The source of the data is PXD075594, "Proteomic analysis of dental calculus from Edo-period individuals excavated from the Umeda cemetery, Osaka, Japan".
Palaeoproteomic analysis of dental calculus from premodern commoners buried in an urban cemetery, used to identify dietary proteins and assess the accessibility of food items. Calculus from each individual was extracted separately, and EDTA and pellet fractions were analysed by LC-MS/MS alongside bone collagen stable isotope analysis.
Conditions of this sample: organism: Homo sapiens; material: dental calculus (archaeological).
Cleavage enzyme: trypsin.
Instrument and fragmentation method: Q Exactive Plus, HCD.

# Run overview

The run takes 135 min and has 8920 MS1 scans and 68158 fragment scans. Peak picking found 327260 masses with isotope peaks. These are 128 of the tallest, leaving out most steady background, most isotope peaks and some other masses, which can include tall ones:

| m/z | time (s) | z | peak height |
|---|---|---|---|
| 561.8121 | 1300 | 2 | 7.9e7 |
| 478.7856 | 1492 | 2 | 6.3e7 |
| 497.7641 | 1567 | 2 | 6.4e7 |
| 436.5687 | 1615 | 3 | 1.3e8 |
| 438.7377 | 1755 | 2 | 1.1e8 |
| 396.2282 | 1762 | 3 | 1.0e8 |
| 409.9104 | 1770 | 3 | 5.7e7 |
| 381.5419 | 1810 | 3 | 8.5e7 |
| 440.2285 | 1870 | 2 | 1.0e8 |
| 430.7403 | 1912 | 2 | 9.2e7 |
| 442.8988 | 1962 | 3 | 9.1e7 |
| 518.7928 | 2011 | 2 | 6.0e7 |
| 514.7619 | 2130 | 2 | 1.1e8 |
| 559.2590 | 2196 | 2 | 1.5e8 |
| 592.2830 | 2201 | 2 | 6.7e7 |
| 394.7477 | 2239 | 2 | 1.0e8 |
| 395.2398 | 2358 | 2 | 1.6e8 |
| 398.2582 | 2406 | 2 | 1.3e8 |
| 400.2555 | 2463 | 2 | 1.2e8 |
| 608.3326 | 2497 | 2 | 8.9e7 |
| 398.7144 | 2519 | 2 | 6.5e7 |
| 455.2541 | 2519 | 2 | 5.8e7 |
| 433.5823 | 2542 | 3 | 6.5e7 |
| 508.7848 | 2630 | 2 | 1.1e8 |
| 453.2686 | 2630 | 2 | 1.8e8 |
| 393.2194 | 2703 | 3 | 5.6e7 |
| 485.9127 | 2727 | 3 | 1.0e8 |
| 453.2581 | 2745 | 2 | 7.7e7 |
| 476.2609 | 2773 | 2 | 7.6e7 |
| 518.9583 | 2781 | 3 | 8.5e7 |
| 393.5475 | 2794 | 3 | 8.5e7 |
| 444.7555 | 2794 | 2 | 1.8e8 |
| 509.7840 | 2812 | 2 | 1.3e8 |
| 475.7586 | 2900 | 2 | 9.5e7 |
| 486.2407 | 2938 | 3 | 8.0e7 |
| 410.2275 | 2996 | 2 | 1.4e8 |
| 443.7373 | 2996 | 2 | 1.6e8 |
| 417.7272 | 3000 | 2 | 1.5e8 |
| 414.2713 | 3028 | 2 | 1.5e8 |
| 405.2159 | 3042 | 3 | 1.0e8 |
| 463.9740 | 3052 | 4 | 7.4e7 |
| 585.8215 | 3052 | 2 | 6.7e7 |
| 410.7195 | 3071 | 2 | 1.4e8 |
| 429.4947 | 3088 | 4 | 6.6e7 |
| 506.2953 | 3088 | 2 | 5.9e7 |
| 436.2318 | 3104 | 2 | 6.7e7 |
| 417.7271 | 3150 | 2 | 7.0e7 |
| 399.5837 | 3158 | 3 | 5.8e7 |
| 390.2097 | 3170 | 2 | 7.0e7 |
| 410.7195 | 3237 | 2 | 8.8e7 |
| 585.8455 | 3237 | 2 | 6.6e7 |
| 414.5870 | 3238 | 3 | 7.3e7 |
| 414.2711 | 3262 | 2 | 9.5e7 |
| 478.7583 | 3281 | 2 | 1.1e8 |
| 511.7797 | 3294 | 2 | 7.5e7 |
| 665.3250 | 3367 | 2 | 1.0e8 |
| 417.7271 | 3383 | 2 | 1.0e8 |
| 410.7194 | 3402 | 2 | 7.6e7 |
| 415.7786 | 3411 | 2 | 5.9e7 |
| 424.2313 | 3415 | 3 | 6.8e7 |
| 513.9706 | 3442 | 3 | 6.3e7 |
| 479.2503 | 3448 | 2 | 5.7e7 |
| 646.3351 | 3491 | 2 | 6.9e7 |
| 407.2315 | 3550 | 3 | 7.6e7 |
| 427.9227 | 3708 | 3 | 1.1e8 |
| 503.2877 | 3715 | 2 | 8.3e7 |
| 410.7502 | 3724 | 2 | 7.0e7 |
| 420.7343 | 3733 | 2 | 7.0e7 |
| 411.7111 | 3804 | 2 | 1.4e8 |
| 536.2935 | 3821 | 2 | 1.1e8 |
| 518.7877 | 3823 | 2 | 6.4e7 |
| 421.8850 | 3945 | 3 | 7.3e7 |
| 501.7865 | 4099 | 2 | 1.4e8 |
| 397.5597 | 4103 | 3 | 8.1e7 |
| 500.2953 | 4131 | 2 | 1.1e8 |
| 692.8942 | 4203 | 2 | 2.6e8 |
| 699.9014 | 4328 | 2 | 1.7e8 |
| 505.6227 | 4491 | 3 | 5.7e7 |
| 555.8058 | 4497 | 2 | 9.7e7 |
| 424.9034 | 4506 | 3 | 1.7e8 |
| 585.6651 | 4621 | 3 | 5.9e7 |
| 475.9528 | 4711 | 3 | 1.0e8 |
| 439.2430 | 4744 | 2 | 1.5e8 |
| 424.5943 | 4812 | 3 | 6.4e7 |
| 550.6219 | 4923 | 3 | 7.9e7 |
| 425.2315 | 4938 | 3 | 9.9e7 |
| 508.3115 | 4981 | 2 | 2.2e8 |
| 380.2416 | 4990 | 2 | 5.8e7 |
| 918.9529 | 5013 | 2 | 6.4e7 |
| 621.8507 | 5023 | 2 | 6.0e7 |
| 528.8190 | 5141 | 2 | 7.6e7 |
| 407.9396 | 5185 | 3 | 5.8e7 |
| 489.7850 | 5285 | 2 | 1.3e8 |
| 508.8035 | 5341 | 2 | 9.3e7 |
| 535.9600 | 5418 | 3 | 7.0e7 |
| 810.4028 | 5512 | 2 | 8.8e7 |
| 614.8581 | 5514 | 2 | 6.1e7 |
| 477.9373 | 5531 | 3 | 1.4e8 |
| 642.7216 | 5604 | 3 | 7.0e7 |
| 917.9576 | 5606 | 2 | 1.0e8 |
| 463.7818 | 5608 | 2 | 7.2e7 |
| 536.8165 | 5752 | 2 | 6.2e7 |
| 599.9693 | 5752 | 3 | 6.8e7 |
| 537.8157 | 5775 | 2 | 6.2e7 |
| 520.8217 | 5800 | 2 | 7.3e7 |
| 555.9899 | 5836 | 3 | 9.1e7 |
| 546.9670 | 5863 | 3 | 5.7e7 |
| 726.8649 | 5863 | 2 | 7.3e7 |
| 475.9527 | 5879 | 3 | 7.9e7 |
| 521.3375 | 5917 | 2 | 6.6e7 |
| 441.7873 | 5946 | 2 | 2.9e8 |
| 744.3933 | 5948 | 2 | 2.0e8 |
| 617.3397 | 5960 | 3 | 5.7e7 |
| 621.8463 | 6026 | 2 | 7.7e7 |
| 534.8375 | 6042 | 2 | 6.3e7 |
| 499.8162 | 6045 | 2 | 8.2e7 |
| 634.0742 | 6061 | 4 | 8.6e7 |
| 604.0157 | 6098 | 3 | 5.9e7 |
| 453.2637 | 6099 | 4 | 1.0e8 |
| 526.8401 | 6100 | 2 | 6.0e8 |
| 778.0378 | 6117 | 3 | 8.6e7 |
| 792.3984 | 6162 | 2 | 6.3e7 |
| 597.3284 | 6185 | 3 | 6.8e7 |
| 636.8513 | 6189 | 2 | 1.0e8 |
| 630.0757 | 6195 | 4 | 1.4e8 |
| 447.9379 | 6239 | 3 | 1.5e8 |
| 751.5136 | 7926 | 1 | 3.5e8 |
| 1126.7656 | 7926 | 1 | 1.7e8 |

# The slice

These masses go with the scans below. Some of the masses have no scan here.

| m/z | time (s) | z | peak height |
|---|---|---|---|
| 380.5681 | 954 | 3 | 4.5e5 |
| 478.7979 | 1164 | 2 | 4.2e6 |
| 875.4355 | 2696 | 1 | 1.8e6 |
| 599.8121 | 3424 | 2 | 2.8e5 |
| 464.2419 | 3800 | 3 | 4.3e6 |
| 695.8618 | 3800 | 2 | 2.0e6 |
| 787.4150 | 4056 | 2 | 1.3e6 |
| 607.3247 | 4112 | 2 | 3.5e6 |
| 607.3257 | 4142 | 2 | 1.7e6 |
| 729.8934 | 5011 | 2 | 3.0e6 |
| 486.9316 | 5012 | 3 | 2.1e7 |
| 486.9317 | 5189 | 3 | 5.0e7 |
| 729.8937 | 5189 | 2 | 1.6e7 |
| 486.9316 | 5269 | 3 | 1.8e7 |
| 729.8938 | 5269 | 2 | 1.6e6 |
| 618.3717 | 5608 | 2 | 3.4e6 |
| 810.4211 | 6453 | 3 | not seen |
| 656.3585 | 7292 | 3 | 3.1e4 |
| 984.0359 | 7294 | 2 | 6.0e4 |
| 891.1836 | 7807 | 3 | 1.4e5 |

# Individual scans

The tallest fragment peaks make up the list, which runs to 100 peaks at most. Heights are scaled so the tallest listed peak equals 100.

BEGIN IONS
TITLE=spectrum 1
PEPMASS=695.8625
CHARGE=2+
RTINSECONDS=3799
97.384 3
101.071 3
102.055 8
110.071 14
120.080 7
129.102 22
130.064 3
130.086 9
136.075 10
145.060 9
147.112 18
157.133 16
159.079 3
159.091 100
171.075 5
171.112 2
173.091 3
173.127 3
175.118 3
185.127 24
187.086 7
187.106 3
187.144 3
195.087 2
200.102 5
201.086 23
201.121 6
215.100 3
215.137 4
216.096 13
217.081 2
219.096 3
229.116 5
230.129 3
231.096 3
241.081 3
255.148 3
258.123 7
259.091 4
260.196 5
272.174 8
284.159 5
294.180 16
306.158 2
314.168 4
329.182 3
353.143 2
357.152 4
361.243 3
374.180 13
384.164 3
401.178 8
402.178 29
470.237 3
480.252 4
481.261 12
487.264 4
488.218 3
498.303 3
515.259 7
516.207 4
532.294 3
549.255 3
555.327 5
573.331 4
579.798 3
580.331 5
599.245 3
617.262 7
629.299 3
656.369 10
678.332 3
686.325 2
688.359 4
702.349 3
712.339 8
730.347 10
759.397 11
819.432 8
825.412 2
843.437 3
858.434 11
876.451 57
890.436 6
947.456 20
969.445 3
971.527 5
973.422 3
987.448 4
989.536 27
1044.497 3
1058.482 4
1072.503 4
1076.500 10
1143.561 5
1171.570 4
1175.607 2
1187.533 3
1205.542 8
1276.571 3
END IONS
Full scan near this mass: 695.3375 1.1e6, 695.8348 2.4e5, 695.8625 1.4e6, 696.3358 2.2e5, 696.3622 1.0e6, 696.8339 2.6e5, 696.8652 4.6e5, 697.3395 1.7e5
Annotation: 110.071 immonium H; 129.102 y1-H2O; 130.086 y1-NH3; 136.075 immonium Y; 145.060 b2; 147.112 y1; 159.091 immonium W; 171.112 internal LG; 187.144 internal TI-CO; 195.087 internal GH; 215.137 internal TI; 216.096 b3; 230.129 internal AW-CO; 258.123 internal AW; 260.196 y2; 361.243 y3; 374.180 a4; 384.164 b4-H2O; 402.178 b4; 487.264 a5; 498.303 y4; 515.259 b5; 555.327 y5; 579.798 y10-NH3++; 656.369 y6; 819.432 y7; 858.434 y8-H2O; 876.451 y8; 971.527 y9-H2O; 989.536 y9; 1175.607 y10
Putative IDs:
1. SGAWLGYTGHTIK | 99%

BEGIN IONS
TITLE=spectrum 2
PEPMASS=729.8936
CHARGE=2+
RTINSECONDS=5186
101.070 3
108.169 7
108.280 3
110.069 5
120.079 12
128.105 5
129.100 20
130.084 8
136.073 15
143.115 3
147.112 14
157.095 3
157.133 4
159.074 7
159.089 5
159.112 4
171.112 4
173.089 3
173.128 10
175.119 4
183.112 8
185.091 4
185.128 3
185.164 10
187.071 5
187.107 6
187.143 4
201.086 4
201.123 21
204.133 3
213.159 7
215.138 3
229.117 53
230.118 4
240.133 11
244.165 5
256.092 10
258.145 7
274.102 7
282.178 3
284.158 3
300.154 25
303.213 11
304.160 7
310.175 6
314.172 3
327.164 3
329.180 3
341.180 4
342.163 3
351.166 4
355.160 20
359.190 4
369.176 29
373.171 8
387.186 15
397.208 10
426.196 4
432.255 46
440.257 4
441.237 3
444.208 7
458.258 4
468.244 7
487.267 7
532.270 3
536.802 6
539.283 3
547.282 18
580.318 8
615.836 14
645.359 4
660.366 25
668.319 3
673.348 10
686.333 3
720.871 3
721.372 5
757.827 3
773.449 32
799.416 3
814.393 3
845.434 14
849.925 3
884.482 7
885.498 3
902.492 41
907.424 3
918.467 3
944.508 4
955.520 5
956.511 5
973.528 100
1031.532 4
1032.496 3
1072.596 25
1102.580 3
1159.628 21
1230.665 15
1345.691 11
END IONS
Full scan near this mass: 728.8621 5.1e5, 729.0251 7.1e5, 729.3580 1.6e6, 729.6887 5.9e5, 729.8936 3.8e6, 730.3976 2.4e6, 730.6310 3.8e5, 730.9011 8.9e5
Annotation: 129.100 y1-H2O; 130.084 y1-NH3; 147.112 y1; 159.112 internal SV-CO; 171.112 internal VA; 187.071 internal DA; 187.107 internal SV; 201.086 internal AE; 201.123 a2; 229.117 b2; 240.133 internal ASV-H2O; 256.092 internal DAS-H2O; 258.145 internal ASV; 274.102 internal DAS; 300.154 b3; 303.213 y2; 314.172 internal AEL; 329.180 internal ASVA; 359.190 a4; 369.176 b4-H2O; 373.171 internal DASV; 387.186 b4; 432.255 y3; 468.244 b5-H2O; 487.267 y8++; 536.802 y9++; 539.283 b6-H2O; 547.282 y4; 580.318 y10++; 615.836 y11++; 660.366 y5; 668.319 b7-H2O; 673.348 y12++; 686.333 b7; 721.372 prec-NH3++; 773.449 y6; 799.416 b8; 884.482 y7-H2O; 902.492 y7; 955.520 y8-H2O; 973.528 y8; 1072.596 y9; 1159.628 y10; 1230.665 y11; 1345.691 y12
Putative IDs:
1. IDASVAELLDERK | 99%

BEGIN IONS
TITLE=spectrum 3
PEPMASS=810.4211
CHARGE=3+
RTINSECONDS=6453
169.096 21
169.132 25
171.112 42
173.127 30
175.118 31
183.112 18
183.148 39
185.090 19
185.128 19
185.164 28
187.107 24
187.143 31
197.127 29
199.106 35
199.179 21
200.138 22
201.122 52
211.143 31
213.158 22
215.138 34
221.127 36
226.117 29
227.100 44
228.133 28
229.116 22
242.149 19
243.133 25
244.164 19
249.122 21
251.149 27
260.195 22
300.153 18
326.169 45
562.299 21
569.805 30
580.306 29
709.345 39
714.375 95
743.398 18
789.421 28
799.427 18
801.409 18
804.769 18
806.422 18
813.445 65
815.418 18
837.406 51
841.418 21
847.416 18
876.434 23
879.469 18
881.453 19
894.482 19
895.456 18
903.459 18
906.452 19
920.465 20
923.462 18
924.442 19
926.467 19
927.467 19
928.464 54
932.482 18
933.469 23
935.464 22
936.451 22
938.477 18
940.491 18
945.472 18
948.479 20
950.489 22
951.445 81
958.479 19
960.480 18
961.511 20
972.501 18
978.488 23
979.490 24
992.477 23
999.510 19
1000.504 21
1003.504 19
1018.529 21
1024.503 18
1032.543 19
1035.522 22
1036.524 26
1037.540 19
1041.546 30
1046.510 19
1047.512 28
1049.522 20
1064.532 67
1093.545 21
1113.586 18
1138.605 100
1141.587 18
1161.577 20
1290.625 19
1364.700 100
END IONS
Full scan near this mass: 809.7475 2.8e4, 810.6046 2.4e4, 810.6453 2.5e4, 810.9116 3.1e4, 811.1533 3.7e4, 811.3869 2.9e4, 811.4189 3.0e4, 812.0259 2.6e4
Annotation: 175.118 y1; 251.149 b2; 326.169 internal PLD; 562.299 b5-H2O; 569.805 y10++; 580.306 b5; 709.345 b6; 714.375 y6; 813.445 y7; 837.406 b7; 906.452 b16++; 928.464 y8; 951.445 b8; 972.501 y17-H2O++; 1041.546 y9; 1046.510 b9-H2O; 1047.512 b9-NH3; 1064.532 b9; 1138.605 y10; 1161.577 b10; 1290.625 b11; 1364.700 y12
Putative IDs:
1. HLESLEQNLPEPLDVPELAER as its M+1 isotope | 99%

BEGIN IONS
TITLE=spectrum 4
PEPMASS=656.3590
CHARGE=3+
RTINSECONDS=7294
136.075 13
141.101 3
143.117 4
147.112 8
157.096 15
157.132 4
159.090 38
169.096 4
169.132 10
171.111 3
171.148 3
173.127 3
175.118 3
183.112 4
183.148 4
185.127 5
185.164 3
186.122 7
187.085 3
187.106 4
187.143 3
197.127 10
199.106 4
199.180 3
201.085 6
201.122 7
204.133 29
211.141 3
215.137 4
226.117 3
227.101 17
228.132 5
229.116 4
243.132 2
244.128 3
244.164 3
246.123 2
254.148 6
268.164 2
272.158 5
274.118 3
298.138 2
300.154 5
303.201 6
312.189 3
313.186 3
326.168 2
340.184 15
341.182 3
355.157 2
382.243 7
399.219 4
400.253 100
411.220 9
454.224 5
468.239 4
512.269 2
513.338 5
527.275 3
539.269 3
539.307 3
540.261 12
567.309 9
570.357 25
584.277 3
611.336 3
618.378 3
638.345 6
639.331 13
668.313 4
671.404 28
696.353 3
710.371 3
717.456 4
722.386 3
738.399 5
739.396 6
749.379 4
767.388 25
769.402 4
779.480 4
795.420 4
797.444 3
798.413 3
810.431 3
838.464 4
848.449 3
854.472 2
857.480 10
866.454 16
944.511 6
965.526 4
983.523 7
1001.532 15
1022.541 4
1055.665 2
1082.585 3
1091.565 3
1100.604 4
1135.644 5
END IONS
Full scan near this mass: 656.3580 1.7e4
Annotation: 141.101 internal AP-CO; 143.117 internal GI-CO; 147.112 y1; 157.096 b2; 157.132 internal IA-CO; 159.090 immonium W; 169.096 internal AP; 169.132 internal PV-CO; 171.111 internal GI; 183.148 internal IP-CO; 185.127 internal IA; 186.122 y2-H2O; 187.106 y2-NH3; 197.127 internal PV; 199.106 internal PE-CO; 201.085 internal AE; 201.122 internal EV-CO; 204.133 y2; 211.141 internal IP; 215.137 internal EI-CO; 226.117 internal GAP; 227.101 internal PE; 228.132 b3; 229.116 internal EV; 243.132 internal EI; 244.128 internal VGS; 246.123 internal SW-CO; 254.148 internal PVG; 268.164 internal GIP; 272.158 internal TGI; 274.118 internal SW; 298.138 internal APE; 300.154 internal AEV; 303.201 y3; 340.184 internal PEI; 355.157 internal GAPE; 382.243 y4-H2O; 399.219 internal AEVV; 400.253 y4; 411.220 internal APEI; 454.224 b5; 513.338 y5; 540.261 internal PEIAE; 567.309 b6; 570.357 y6; 638.345 b7; 639.331 internal PEIAEV; 671.404 y7; 739.396 a8; 749.379 b8-H2O; 767.388 b8; 838.464 a9; 848.449 b9-H2O; 857.480 y8; 866.454 b9; 944.511 y9; 965.526 b10; 983.523 y10-H2O; 1001.532 y10; 1022.541 b11; 1082.585 y11-H2O; 1091.565 b12-H2O; 1100.604 y11
Putative IDs:
1. VGAPEIAEVVGSWTGIPVGK as its M+1 isotope | 99%

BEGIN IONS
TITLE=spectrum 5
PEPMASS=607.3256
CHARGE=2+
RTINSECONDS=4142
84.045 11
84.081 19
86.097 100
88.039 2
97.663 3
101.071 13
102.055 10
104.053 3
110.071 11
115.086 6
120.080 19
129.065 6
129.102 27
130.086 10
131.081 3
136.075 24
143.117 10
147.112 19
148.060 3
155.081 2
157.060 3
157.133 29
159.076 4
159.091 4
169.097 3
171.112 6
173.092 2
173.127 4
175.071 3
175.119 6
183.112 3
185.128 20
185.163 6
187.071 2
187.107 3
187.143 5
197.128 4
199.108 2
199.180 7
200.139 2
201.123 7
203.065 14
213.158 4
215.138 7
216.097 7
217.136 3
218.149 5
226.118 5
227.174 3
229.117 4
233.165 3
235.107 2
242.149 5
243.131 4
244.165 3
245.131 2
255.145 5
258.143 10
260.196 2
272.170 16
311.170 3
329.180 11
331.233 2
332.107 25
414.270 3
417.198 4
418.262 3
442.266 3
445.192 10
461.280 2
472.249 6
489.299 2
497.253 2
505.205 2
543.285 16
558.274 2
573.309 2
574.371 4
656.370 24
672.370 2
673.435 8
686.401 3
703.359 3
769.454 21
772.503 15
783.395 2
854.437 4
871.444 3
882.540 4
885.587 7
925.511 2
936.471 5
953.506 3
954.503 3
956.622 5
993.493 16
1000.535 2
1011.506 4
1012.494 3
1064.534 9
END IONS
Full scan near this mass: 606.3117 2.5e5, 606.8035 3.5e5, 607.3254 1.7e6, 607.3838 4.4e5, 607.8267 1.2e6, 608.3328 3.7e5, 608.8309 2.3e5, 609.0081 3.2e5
Annotation: 84.045 immonium E-H2O; 86.097 immonium L/I; 88.039 immonium D; 102.055 immonium E; 175.071 a2; 175.119 y1; 203.065 b2; 255.145 y2-NH3; 272.170 y2; 332.107 b3; 417.198 a4; 445.192 b4; 472.249 y4; 543.285 y5; 558.274 b5; 656.370 y6; 769.454 y7; 882.540 y8
Putative IDs:
1. SDEIIIAAEPR | 99%

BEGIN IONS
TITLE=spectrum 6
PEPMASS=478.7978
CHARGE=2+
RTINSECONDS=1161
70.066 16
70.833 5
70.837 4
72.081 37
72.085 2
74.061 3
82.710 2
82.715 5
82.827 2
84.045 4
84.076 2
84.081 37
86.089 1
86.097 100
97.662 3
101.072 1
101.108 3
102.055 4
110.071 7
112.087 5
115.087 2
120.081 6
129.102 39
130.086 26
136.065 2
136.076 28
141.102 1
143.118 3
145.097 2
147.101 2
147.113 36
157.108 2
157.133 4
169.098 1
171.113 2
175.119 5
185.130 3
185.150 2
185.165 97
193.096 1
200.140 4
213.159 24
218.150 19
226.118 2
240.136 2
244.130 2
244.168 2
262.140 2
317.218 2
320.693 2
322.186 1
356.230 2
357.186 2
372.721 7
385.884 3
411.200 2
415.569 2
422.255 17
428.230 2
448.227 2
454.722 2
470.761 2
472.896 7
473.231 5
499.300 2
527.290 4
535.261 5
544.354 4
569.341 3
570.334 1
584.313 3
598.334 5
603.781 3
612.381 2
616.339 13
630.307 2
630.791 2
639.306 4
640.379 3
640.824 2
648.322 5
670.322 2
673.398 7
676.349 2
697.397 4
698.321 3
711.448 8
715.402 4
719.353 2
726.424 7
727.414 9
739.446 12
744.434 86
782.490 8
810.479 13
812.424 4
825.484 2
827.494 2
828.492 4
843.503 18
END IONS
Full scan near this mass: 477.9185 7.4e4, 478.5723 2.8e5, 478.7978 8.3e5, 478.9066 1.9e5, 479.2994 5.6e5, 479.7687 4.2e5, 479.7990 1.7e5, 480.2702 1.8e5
Annotation: 72.081 immonium V; 84.045 immonium E-H2O; 84.081 immonium K-NH3; 86.097 immonium L/I; 101.108 immonium K; 102.055 immonium E; 112.087 immonium R-NH3; 129.102 y1-H2O; 130.086 y1-NH3; 143.118 internal VA-CO; 147.113 y1; 171.113 internal VA; 185.165 a2; 200.140 y2-H2O; 213.159 b2; 218.150 y2; 317.218 y3; 320.693 b6++; 357.186 internal AER; 372.721 y7++; 422.255 y8++; 544.354 y5; 569.341 b5; 612.381 a6; 640.379 b6; 673.398 y6; 711.448 a7; 726.424 y7-H2O; 727.414 y7-NH3; 739.446 b7; 744.434 y7; 782.490 a8; 810.479 b8; 843.503 y8
Putative IDs:
1. LVAERAVAK | 99%

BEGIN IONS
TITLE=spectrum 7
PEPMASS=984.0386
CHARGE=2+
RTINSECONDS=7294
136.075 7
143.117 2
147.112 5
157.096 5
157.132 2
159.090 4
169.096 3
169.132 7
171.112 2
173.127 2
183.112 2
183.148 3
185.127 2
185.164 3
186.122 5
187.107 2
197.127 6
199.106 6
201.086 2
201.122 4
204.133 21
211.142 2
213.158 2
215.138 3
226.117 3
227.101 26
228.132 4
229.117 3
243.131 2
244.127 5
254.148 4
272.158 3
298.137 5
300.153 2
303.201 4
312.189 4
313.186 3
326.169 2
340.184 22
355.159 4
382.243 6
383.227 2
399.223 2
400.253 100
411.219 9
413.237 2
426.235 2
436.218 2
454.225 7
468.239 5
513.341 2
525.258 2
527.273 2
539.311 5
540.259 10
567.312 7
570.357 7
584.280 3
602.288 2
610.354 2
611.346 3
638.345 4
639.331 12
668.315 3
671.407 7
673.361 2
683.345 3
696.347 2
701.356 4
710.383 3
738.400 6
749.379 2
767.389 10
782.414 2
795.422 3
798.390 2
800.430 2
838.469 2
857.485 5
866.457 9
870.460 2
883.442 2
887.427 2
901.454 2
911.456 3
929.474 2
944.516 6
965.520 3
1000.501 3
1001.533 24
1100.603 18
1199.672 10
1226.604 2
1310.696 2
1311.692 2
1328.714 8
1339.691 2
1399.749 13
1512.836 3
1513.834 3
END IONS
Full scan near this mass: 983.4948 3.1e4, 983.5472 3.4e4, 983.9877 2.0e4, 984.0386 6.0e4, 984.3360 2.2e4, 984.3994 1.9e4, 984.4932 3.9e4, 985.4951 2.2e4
Annotation: 143.117 internal GI-CO; 147.112 y1; 157.096 b2; 157.132 internal IA-CO; 159.090 immonium W; 169.096 internal AP; 169.132 internal PV-CO; 171.112 internal GI; 183.148 internal IP-CO; 185.127 internal IA; 186.122 y2-H2O; 187.107 y2-NH3; 197.127 internal PV; 199.106 internal PE-CO; 201.086 internal AE; 201.122 internal EV-CO; 204.133 y2; 211.142 internal IP; 215.138 internal EI-CO; 226.117 internal GAP; 227.101 internal PE; 228.132 b3; 229.117 internal EV; 243.131 internal EI; 244.127 internal VGS; 254.148 internal PVG; 272.158 internal TGI; 298.137 internal APE; 300.153 internal AEV; 303.201 y3; 340.184 internal PEI; 355.159 internal GAPE; 382.243 y4-H2O; 383.227 y4-NH3; 399.223 internal AEVV; 400.253 y4; 411.219 internal APEI; 413.237 internal IAEV; 426.235 a5; 436.218 b5-H2O; 454.225 b5; 513.341 y5; 540.259 internal PEIAE; 567.312 b6; 570.357 y6; 610.354 a7; 638.345 b7; 639.331 internal PEIAEV; 671.407 y7; 749.379 b8-H2O; 767.389 b8; 857.485 y8; 866.457 b9; 944.516 y9; 965.520 b10; 1001.533 y10; 1100.603 y11; 1199.672 y12; 1310.696 y13-H2O; 1311.692 y13-NH3; 1328.714 y13; 1399.749 y14; 1512.836 y15; 1513.834 y15 isotope
Putative IDs:
1. VGAPEIAEVVGSWTGIPVGK as its M+1 isotope | 99%

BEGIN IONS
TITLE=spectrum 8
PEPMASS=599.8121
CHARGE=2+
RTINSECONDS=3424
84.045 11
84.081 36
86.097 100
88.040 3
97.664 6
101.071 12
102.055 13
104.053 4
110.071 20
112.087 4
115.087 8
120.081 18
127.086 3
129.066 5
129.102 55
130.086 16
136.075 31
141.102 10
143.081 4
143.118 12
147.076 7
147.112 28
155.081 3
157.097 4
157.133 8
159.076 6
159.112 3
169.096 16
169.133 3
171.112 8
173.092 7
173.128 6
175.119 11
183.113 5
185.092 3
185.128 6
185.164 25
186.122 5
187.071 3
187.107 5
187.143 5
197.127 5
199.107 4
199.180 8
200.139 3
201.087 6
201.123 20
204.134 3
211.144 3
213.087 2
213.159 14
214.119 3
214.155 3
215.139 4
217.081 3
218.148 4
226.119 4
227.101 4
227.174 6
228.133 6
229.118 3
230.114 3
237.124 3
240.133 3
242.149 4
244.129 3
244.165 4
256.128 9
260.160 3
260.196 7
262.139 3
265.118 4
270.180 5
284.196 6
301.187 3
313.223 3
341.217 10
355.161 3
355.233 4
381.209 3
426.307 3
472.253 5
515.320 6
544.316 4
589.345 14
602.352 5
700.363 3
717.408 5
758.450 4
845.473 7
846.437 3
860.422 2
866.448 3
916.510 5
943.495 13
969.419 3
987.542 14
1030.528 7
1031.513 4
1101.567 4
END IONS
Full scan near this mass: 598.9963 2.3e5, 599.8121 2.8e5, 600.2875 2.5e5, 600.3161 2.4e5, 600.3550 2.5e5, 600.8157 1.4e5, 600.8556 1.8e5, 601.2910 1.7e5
Annotation: 84.045 immonium E-H2O; 86.097 immonium L/I; 101.071 immonium Q; 102.055 immonium E; 112.087 immonium R-NH3; 120.081 immonium F; 141.102 a2; 169.096 b2; 175.119 y1; 228.133 a3; 256.128 b3; 355.161 internal PEQ; 472.253 y8++; 589.345 y5; 717.408 y6; 846.437 y7; 943.495 y8; 1030.528 y9; 1101.567 y10
Putative IDs:
1. PASPEQPIFGR | 85%
2. anything else | 15%

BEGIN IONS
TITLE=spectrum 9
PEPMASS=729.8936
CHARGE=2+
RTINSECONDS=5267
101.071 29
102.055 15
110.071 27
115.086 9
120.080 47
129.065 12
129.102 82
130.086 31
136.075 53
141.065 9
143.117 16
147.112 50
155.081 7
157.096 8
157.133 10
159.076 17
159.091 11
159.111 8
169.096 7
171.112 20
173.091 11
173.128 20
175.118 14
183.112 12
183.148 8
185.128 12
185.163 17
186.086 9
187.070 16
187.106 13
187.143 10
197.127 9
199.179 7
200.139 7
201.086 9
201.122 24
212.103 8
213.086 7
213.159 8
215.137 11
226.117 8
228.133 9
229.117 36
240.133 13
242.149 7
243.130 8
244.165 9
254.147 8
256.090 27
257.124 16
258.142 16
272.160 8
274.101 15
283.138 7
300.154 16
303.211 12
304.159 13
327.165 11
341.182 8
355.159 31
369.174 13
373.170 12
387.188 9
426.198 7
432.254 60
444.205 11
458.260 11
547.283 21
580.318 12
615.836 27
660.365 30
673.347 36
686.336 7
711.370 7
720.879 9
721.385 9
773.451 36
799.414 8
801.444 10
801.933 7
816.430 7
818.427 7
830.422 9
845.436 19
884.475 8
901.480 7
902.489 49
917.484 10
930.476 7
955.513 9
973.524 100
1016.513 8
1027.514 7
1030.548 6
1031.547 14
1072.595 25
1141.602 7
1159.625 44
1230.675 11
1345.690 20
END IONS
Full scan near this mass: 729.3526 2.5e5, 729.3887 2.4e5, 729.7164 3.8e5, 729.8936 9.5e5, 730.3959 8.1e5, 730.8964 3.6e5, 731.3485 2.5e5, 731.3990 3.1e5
Same precursor as scan 2. The peaks in common include scan 2's y8, y9, y10, y10++, y11, y11++, y12 and y12++.
Annotation: 102.055 immonium E; 129.102 y1-H2O; 130.086 y1-NH3; 141.065 internal AS-H2O; 143.117 internal VA-CO; 147.112 y1; 159.076 internal AS; 159.111 internal SV-CO; 169.096 internal SV-H2O; 171.112 internal VA; 173.091 internal AE-CO; 187.070 internal DA; 187.106 internal SV; 201.086 internal AE; 201.122 a2; 229.117 b2; 240.133 internal ASV-H2O; 256.090 internal DAS-H2O; 258.142 internal ASV; 272.160 a3; 274.101 internal DAS; 300.154 b3; 303.211 y2; 369.174 b4-H2O; 373.170 internal DASV; 387.188 b4; 432.254 y3; 547.283 y4; 580.318 y10++; 615.836 y11++; 660.365 y5; 673.347 y12++; 686.336 b7; 720.879 prec-H2O++; 721.385 prec-NH3++; 773.451 y6; 799.414 b8; 884.475 y7-H2O; 902.489 y7; 955.513 y8-H2O; 973.524 y8; 1027.514 b10; 1072.595 y9; 1141.602 y10-H2O; 1159.625 y10; 1230.675 y11; 1345.690 y12
Putative IDs:
1. IDASVAELLDERK | 99%

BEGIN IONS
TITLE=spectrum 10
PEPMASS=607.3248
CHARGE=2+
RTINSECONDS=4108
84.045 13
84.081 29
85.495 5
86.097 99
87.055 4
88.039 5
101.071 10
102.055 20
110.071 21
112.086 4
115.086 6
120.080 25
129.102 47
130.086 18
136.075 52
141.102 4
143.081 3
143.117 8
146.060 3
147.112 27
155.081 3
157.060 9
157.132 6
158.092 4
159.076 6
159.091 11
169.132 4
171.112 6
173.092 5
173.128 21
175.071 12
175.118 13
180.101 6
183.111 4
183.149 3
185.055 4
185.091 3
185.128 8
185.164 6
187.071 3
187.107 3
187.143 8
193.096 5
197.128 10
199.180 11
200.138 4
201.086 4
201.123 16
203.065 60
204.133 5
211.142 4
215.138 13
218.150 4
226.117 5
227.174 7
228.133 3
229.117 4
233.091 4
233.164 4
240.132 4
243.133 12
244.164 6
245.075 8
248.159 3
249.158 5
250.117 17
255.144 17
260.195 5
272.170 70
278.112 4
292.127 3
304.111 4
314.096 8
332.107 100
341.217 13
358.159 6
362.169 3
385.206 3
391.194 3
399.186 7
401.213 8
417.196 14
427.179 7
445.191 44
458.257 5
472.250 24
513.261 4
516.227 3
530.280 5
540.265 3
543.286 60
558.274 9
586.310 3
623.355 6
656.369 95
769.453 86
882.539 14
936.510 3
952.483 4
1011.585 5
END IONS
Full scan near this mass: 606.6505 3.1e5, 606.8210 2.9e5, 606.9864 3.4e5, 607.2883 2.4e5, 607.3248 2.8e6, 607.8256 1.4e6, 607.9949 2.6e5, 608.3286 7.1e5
Same precursor as scan 5. Recurring here: scan 5's b5, y1, y2, y4, y5, y6, y7 and y8.
Annotation: 84.045 immonium E-H2O; 86.097 immonium L/I; 88.039 immonium D; 102.055 immonium E; 112.086 immonium R-NH3; 115.086 internal AA-CO; 143.081 internal AA; 157.132 internal IA-CO; 158.092 y1-NH3; 173.092 internal AE-CO; 175.071 a2; 175.118 y1; 185.055 b2-H2O; 185.128 internal IA; 199.180 internal II-CO; 201.086 internal AE; 203.065 b2; 215.138 internal EI-CO; 227.174 internal II; 243.133 internal EI; 245.075 internal DE; 255.144 y2-NH3; 272.170 y2; 304.111 a3; 314.096 b3-H2O; 332.107 b3; 358.159 internal DEI; 385.206 internal IAAE; 401.213 y3; 417.196 a4; 427.179 b4-H2O; 445.191 b4; 472.250 y4; 530.280 a5; 540.265 b5-H2O; 543.286 y5; 558.274 b5; 656.369 y6; 769.453 y7; 882.539 y8; 1011.585 y9
Putative IDs:
1. SDEIIIAAEPR | 99%

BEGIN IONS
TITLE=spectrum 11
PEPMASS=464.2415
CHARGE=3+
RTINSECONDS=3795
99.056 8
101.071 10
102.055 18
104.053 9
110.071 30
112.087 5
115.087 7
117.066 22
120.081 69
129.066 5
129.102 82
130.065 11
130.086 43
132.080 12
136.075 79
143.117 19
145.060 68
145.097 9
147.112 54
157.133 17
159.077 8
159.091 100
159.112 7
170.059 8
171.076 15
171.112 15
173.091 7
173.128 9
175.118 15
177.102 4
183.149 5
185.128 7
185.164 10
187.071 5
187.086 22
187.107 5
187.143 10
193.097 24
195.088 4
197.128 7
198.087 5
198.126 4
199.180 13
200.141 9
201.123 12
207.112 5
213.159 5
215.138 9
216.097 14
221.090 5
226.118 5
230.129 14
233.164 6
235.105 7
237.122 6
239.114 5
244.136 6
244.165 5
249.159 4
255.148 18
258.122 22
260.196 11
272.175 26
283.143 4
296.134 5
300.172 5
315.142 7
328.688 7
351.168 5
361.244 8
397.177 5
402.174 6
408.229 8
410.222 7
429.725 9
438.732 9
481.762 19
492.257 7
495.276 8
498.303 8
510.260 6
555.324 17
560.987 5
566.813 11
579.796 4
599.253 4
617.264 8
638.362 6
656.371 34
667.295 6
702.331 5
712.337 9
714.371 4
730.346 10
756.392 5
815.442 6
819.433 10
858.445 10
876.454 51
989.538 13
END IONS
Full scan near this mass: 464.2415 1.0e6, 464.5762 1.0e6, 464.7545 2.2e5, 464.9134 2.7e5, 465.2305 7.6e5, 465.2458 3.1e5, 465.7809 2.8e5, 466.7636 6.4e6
The same neutral mass as scan 1, at another charge and at about the same time. The peaks in common include scan 1's y2, y3, y4, y5, y6, y7, y8 and y9.
Annotation: 101.071 internal GA-CO; 110.071 immonium H; 117.066 a2; 129.066 internal GA; 129.102 y1-H2O; 130.086 y1-NH3; 136.075 immonium Y; 143.117 internal LG-CO; 145.060 b2; 147.112 y1; 159.077 internal TG; 159.091 immonium W; 171.112 internal LG; 187.143 internal TI-CO; 193.097 internal GY-CO; 195.088 internal GH; 197.128 internal TI-H2O; 198.087 b3-H2O; 215.138 internal TI; 216.097 b3; 221.090 internal GY; 230.129 internal AW-CO; 239.114 internal HT; 258.122 internal AW; 260.196 y2; 272.175 internal WL-CO; 296.134 internal TGH; 300.172 internal WL; 315.142 internal GAW; 328.688 y6++; 361.244 y3; 402.174 b4; 410.222 y7++; 429.725 y8-H2O++; 438.732 y8++; 495.276 y9++; 498.303 y4; 555.324 y5; 579.796 y10-NH3++; 638.362 y6-H2O; 656.371 y6; 819.433 y7; 858.445 y8-H2O; 876.454 y8; 989.538 y9
Putative IDs:
1. SGAWLGYTGHTIK | 99%

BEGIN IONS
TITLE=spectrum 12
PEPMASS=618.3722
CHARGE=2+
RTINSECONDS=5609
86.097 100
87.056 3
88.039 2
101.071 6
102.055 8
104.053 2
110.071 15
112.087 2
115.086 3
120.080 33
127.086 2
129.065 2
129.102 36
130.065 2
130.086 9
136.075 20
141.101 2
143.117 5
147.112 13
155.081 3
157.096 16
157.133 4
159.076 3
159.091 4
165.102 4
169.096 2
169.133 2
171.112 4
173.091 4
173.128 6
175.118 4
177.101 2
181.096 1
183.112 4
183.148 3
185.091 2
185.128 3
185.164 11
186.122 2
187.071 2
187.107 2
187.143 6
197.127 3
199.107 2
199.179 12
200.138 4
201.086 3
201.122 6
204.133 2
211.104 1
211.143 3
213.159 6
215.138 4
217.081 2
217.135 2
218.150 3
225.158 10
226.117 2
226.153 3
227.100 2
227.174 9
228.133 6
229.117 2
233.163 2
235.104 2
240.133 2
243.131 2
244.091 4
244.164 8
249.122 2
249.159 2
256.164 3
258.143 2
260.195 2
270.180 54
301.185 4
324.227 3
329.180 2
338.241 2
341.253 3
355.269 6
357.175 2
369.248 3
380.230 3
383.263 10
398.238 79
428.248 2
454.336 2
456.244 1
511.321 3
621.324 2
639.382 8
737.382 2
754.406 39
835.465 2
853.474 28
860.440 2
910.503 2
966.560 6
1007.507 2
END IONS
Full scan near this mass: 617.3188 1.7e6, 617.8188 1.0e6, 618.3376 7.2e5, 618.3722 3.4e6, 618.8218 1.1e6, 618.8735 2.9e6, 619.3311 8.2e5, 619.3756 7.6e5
Annotation: 86.097 immonium L/I; 101.071 internal GA-CO; 127.086 internal PG-CO; 129.065 internal GA; 129.102 a2; 130.086 y1-NH3; 147.112 y1; 155.081 internal PG; 157.096 b2; 157.133 internal AI-CO; 183.148 internal IP-CO; 185.128 internal AI; 185.164 internal VL-CO; 199.179 internal LL-CO; 211.143 internal IP; 213.159 internal VL; 226.153 y2-H2O; 227.174 internal LL; 244.091 internal N[Deamidated]GA; 244.164 y2; 270.180 b3; 301.185 y3; 355.269 a4; 357.175 internal N[Deamidated]GAI; 380.230 y4-H2O; 383.263 b4; 398.238 y4; 511.321 y5; 639.382 y7; 737.382 y8-NH3; 754.406 y8; 853.474 y9; 966.560 y10
Putative IDs:
1. GVLLVN[Deamidated]GAIPGPK | 99%

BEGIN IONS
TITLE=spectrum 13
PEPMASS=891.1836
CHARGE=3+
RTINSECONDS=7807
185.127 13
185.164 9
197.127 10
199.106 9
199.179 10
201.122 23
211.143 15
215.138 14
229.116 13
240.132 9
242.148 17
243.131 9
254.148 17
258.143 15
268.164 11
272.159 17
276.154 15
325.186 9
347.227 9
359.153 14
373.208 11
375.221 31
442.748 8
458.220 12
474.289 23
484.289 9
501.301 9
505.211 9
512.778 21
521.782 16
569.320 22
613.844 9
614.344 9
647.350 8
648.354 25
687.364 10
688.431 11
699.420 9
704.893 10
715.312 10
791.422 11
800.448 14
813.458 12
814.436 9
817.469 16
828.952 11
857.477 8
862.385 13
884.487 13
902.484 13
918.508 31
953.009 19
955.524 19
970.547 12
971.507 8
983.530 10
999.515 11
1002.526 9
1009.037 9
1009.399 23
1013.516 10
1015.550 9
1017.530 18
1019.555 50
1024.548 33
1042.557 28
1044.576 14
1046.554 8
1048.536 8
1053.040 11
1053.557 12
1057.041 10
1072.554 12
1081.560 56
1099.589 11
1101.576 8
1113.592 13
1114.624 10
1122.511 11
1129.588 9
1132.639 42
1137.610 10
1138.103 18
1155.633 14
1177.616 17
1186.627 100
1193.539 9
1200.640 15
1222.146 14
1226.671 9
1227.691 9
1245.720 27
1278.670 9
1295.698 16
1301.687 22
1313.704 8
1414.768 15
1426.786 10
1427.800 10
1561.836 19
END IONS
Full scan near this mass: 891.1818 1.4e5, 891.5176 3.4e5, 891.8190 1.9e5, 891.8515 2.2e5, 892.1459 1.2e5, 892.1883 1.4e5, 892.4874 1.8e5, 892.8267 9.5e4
Annotation: 201.122 b2; 254.148 internal SAL-H2O; 258.143 y2-H2O; 272.159 internal SAL; 276.154 y2; 375.221 y3; 442.748 b9++; 474.289 y4; 512.778 b11-H2O++; 521.782 b11++; 569.320 b12-H2O++; 613.844 b13++; 614.344 b13++ isotope; 648.354 b14-H2O++; 704.893 b15-H2O++; 813.458 b8; 817.469 y7; 884.487 b9; 918.508 y8; 955.524 b10; 1002.526 y9-NH3; 1019.555 y9; 1024.548 b11-H2O; 1042.557 b11; 1114.624 y22++; 1132.639 y10; 1155.633 b12; 1226.671 b13; 1227.691 y24-NH3++; 1245.720 y11; 1295.698 b14-H2O; 1313.704 b14; 1426.786 b15; 1427.800 b15 isotope
Putative IDs:
1. VTRSALANAASIASLLLTTETLVVEK | 98%

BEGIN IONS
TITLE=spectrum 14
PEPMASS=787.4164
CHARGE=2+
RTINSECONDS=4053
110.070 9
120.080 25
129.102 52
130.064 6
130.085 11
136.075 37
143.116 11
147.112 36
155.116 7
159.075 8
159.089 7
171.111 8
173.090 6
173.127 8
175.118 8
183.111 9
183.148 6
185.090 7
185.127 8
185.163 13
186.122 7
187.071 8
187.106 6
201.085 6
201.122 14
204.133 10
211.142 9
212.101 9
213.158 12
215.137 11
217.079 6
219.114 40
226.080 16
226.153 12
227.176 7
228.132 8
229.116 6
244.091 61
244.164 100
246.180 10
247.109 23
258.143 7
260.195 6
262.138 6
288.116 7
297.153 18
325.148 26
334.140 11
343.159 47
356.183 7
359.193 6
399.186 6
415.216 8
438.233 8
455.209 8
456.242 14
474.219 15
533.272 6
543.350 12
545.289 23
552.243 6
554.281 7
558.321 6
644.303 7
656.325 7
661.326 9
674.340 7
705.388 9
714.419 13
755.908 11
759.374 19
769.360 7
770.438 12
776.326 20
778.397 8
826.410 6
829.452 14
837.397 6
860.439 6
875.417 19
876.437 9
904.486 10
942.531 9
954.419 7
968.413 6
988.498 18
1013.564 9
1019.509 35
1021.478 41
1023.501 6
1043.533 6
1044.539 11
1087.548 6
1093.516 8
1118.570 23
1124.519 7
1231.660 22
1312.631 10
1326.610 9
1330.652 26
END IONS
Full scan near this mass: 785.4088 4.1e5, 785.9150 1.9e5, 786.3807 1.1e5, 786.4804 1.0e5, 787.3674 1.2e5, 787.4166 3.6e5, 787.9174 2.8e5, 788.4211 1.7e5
Annotation: 120.080 immonium F; 129.102 y1-H2O; 130.085 y1-NH3; 147.112 y1; 226.080 b2-H2O; 226.153 y2-H2O; 244.091 b2; 244.164 y2; 325.148 b3-H2O; 343.159 b3; 359.193 y3; 438.233 b4-H2O; 456.242 b4; 558.321 y5; 705.388 y6; 778.397 prec-H2O++; 904.486 y8; 1019.509 y9; 1118.570 y10; 1231.660 y11; 1330.652 b12
Putative IDs:
1. ENVLVDQAFAKDPK | 99%

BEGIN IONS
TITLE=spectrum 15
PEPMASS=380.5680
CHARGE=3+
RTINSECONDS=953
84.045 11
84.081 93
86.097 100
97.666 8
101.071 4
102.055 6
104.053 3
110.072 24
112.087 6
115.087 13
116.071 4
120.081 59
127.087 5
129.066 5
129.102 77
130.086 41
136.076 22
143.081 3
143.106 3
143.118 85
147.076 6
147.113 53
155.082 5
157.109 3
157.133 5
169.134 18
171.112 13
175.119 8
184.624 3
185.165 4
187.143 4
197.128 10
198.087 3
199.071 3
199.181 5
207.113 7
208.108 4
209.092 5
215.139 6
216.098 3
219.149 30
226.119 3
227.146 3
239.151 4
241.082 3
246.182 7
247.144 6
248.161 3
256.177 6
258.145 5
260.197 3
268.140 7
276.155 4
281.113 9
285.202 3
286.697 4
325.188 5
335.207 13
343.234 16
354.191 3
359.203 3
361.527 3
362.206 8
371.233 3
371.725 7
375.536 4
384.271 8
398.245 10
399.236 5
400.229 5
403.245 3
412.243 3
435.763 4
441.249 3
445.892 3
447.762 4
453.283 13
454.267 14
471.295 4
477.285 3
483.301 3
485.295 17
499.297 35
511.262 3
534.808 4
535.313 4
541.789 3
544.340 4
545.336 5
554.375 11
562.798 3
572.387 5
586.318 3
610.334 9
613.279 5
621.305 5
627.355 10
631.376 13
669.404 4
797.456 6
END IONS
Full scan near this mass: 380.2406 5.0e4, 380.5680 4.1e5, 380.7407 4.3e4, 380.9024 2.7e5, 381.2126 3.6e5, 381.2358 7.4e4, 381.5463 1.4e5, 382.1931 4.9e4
Annotation: 84.045 immonium Q-NH3; 84.081 immonium K-NH3; 86.097 immonium L/I; 101.071 immonium Q; 112.087 immonium R-NH3; 129.102 y1-H2O; 130.086 y1-NH3; 143.118 a2; 147.113 y1; 171.112 b2; 246.182 y2; 325.188 internal QPV; 335.207 b6++; 343.234 y3; 384.271 internal VRK; 399.236 b7++; 400.229 internal RKN[Deamidated]; 435.763 y7++; 447.762 b8++; 453.283 y4-H2O; 454.267 y4-NH3; 471.295 y4; 485.295 y8++; 499.297 internal VRKN[Deamidated]; 554.375 b5; 586.318 y5; 669.404 b6; 797.456 b7
Putative IDs:
1. GLVRKN[Deamidated]QPVK | 99%

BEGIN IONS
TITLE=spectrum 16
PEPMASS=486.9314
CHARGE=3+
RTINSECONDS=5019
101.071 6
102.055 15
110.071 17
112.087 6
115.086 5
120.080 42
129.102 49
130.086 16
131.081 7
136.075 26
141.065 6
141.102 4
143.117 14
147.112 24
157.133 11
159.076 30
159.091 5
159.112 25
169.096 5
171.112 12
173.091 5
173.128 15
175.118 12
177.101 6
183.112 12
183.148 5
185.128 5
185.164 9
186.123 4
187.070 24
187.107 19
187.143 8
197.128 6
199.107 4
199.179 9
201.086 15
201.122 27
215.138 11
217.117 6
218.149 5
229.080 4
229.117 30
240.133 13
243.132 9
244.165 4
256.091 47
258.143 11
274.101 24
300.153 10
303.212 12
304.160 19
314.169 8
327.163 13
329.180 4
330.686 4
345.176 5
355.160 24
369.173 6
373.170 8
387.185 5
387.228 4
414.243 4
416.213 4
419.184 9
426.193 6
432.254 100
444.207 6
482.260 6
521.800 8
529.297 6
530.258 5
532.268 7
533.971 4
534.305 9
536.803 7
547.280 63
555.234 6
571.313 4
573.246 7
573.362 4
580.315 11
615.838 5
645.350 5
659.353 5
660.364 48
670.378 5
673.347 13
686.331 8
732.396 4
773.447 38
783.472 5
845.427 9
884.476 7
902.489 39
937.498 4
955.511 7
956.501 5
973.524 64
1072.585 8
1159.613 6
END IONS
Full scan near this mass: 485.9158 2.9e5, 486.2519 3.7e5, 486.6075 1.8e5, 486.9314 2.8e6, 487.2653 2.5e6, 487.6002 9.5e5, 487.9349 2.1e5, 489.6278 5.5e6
The same neutral mass as scan 2, at another charge, but 3 min earlier. Shared peaks include scan 2's y6, y7, y8, y9, y9++, y10++, y11++ and y12++.
Annotation: 102.055 immonium E; 112.087 immonium R-NH3; 129.102 y1-H2O; 130.086 y1-NH3; 131.081 internal AS-CO; 141.065 internal AS-H2O; 143.117 internal VA-CO; 147.112 y1; 159.076 internal AS; 159.112 internal SV-CO; 169.096 internal SV-H2O; 171.112 internal VA; 173.091 internal AE-CO; 187.070 internal DA; 187.107 internal SV; 201.086 internal AE; 201.122 a2; 215.138 internal EL-CO; 229.117 b2; 240.133 internal ASV-H2O; 243.132 internal EL; 256.091 internal DAS-H2O; 258.143 internal ASV; 274.101 internal DAS; 300.153 b3; 303.212 y2; 314.169 internal AEL; 329.180 internal ASVA; 330.686 y5++; 369.173 b4-H2O; 373.170 internal DASV; 387.185 b4; 387.228 y6++; 414.243 y3-H2O; 432.254 y3; 530.258 y4-NH3; 536.803 y9++; 547.280 y4; 571.313 y10-H2O++; 580.315 y10++; 615.838 y11++; 660.364 y5; 673.347 y12++; 686.331 b7; 773.447 y6; 884.476 y7-H2O; 902.489 y7; 955.511 y8-H2O; 956.501 y8-NH3; 973.524 y8; 1072.585 y9
Putative IDs:
1. IDASVAELLDERK | 99%

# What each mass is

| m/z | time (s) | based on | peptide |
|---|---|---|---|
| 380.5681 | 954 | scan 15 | GLVRKN[Deamidated]QPVK |
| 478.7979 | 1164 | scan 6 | LVAERAVAK |
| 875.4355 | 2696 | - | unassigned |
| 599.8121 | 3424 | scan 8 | PASPEQPIFGR |
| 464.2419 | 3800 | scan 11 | SGAWLGYTGHTIK |
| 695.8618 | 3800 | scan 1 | SGAWLGYTGHTIK |
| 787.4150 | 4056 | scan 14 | ENVLVDQAFAKDPK |
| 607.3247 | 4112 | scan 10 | SDEIIIAAEPR |
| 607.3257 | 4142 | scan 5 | SDEIIIAAEPR |
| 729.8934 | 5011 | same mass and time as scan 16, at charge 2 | IDASVAELLDERK |
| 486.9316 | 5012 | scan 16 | IDASVAELLDERK |
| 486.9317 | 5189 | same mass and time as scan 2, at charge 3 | IDASVAELLDERK |
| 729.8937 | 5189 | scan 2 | IDASVAELLDERK |
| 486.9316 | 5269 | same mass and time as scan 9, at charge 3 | IDASVAELLDERK |
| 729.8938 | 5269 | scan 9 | IDASVAELLDERK |
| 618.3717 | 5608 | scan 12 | GVLLVN[Deamidated]GAIPGPK |
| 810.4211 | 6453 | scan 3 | HLESLEQNLPEPLDVPELAER as its M+1 isotope |
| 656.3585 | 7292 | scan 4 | VGAPEIAEVVGSWTGIPVGK as its M+1 isotope |
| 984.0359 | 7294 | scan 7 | VGAPEIAEVVGSWTGIPVGK as its M+1 isotope |
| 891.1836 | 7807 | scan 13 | VTRSALANAASIASLLLTTETLVVEK |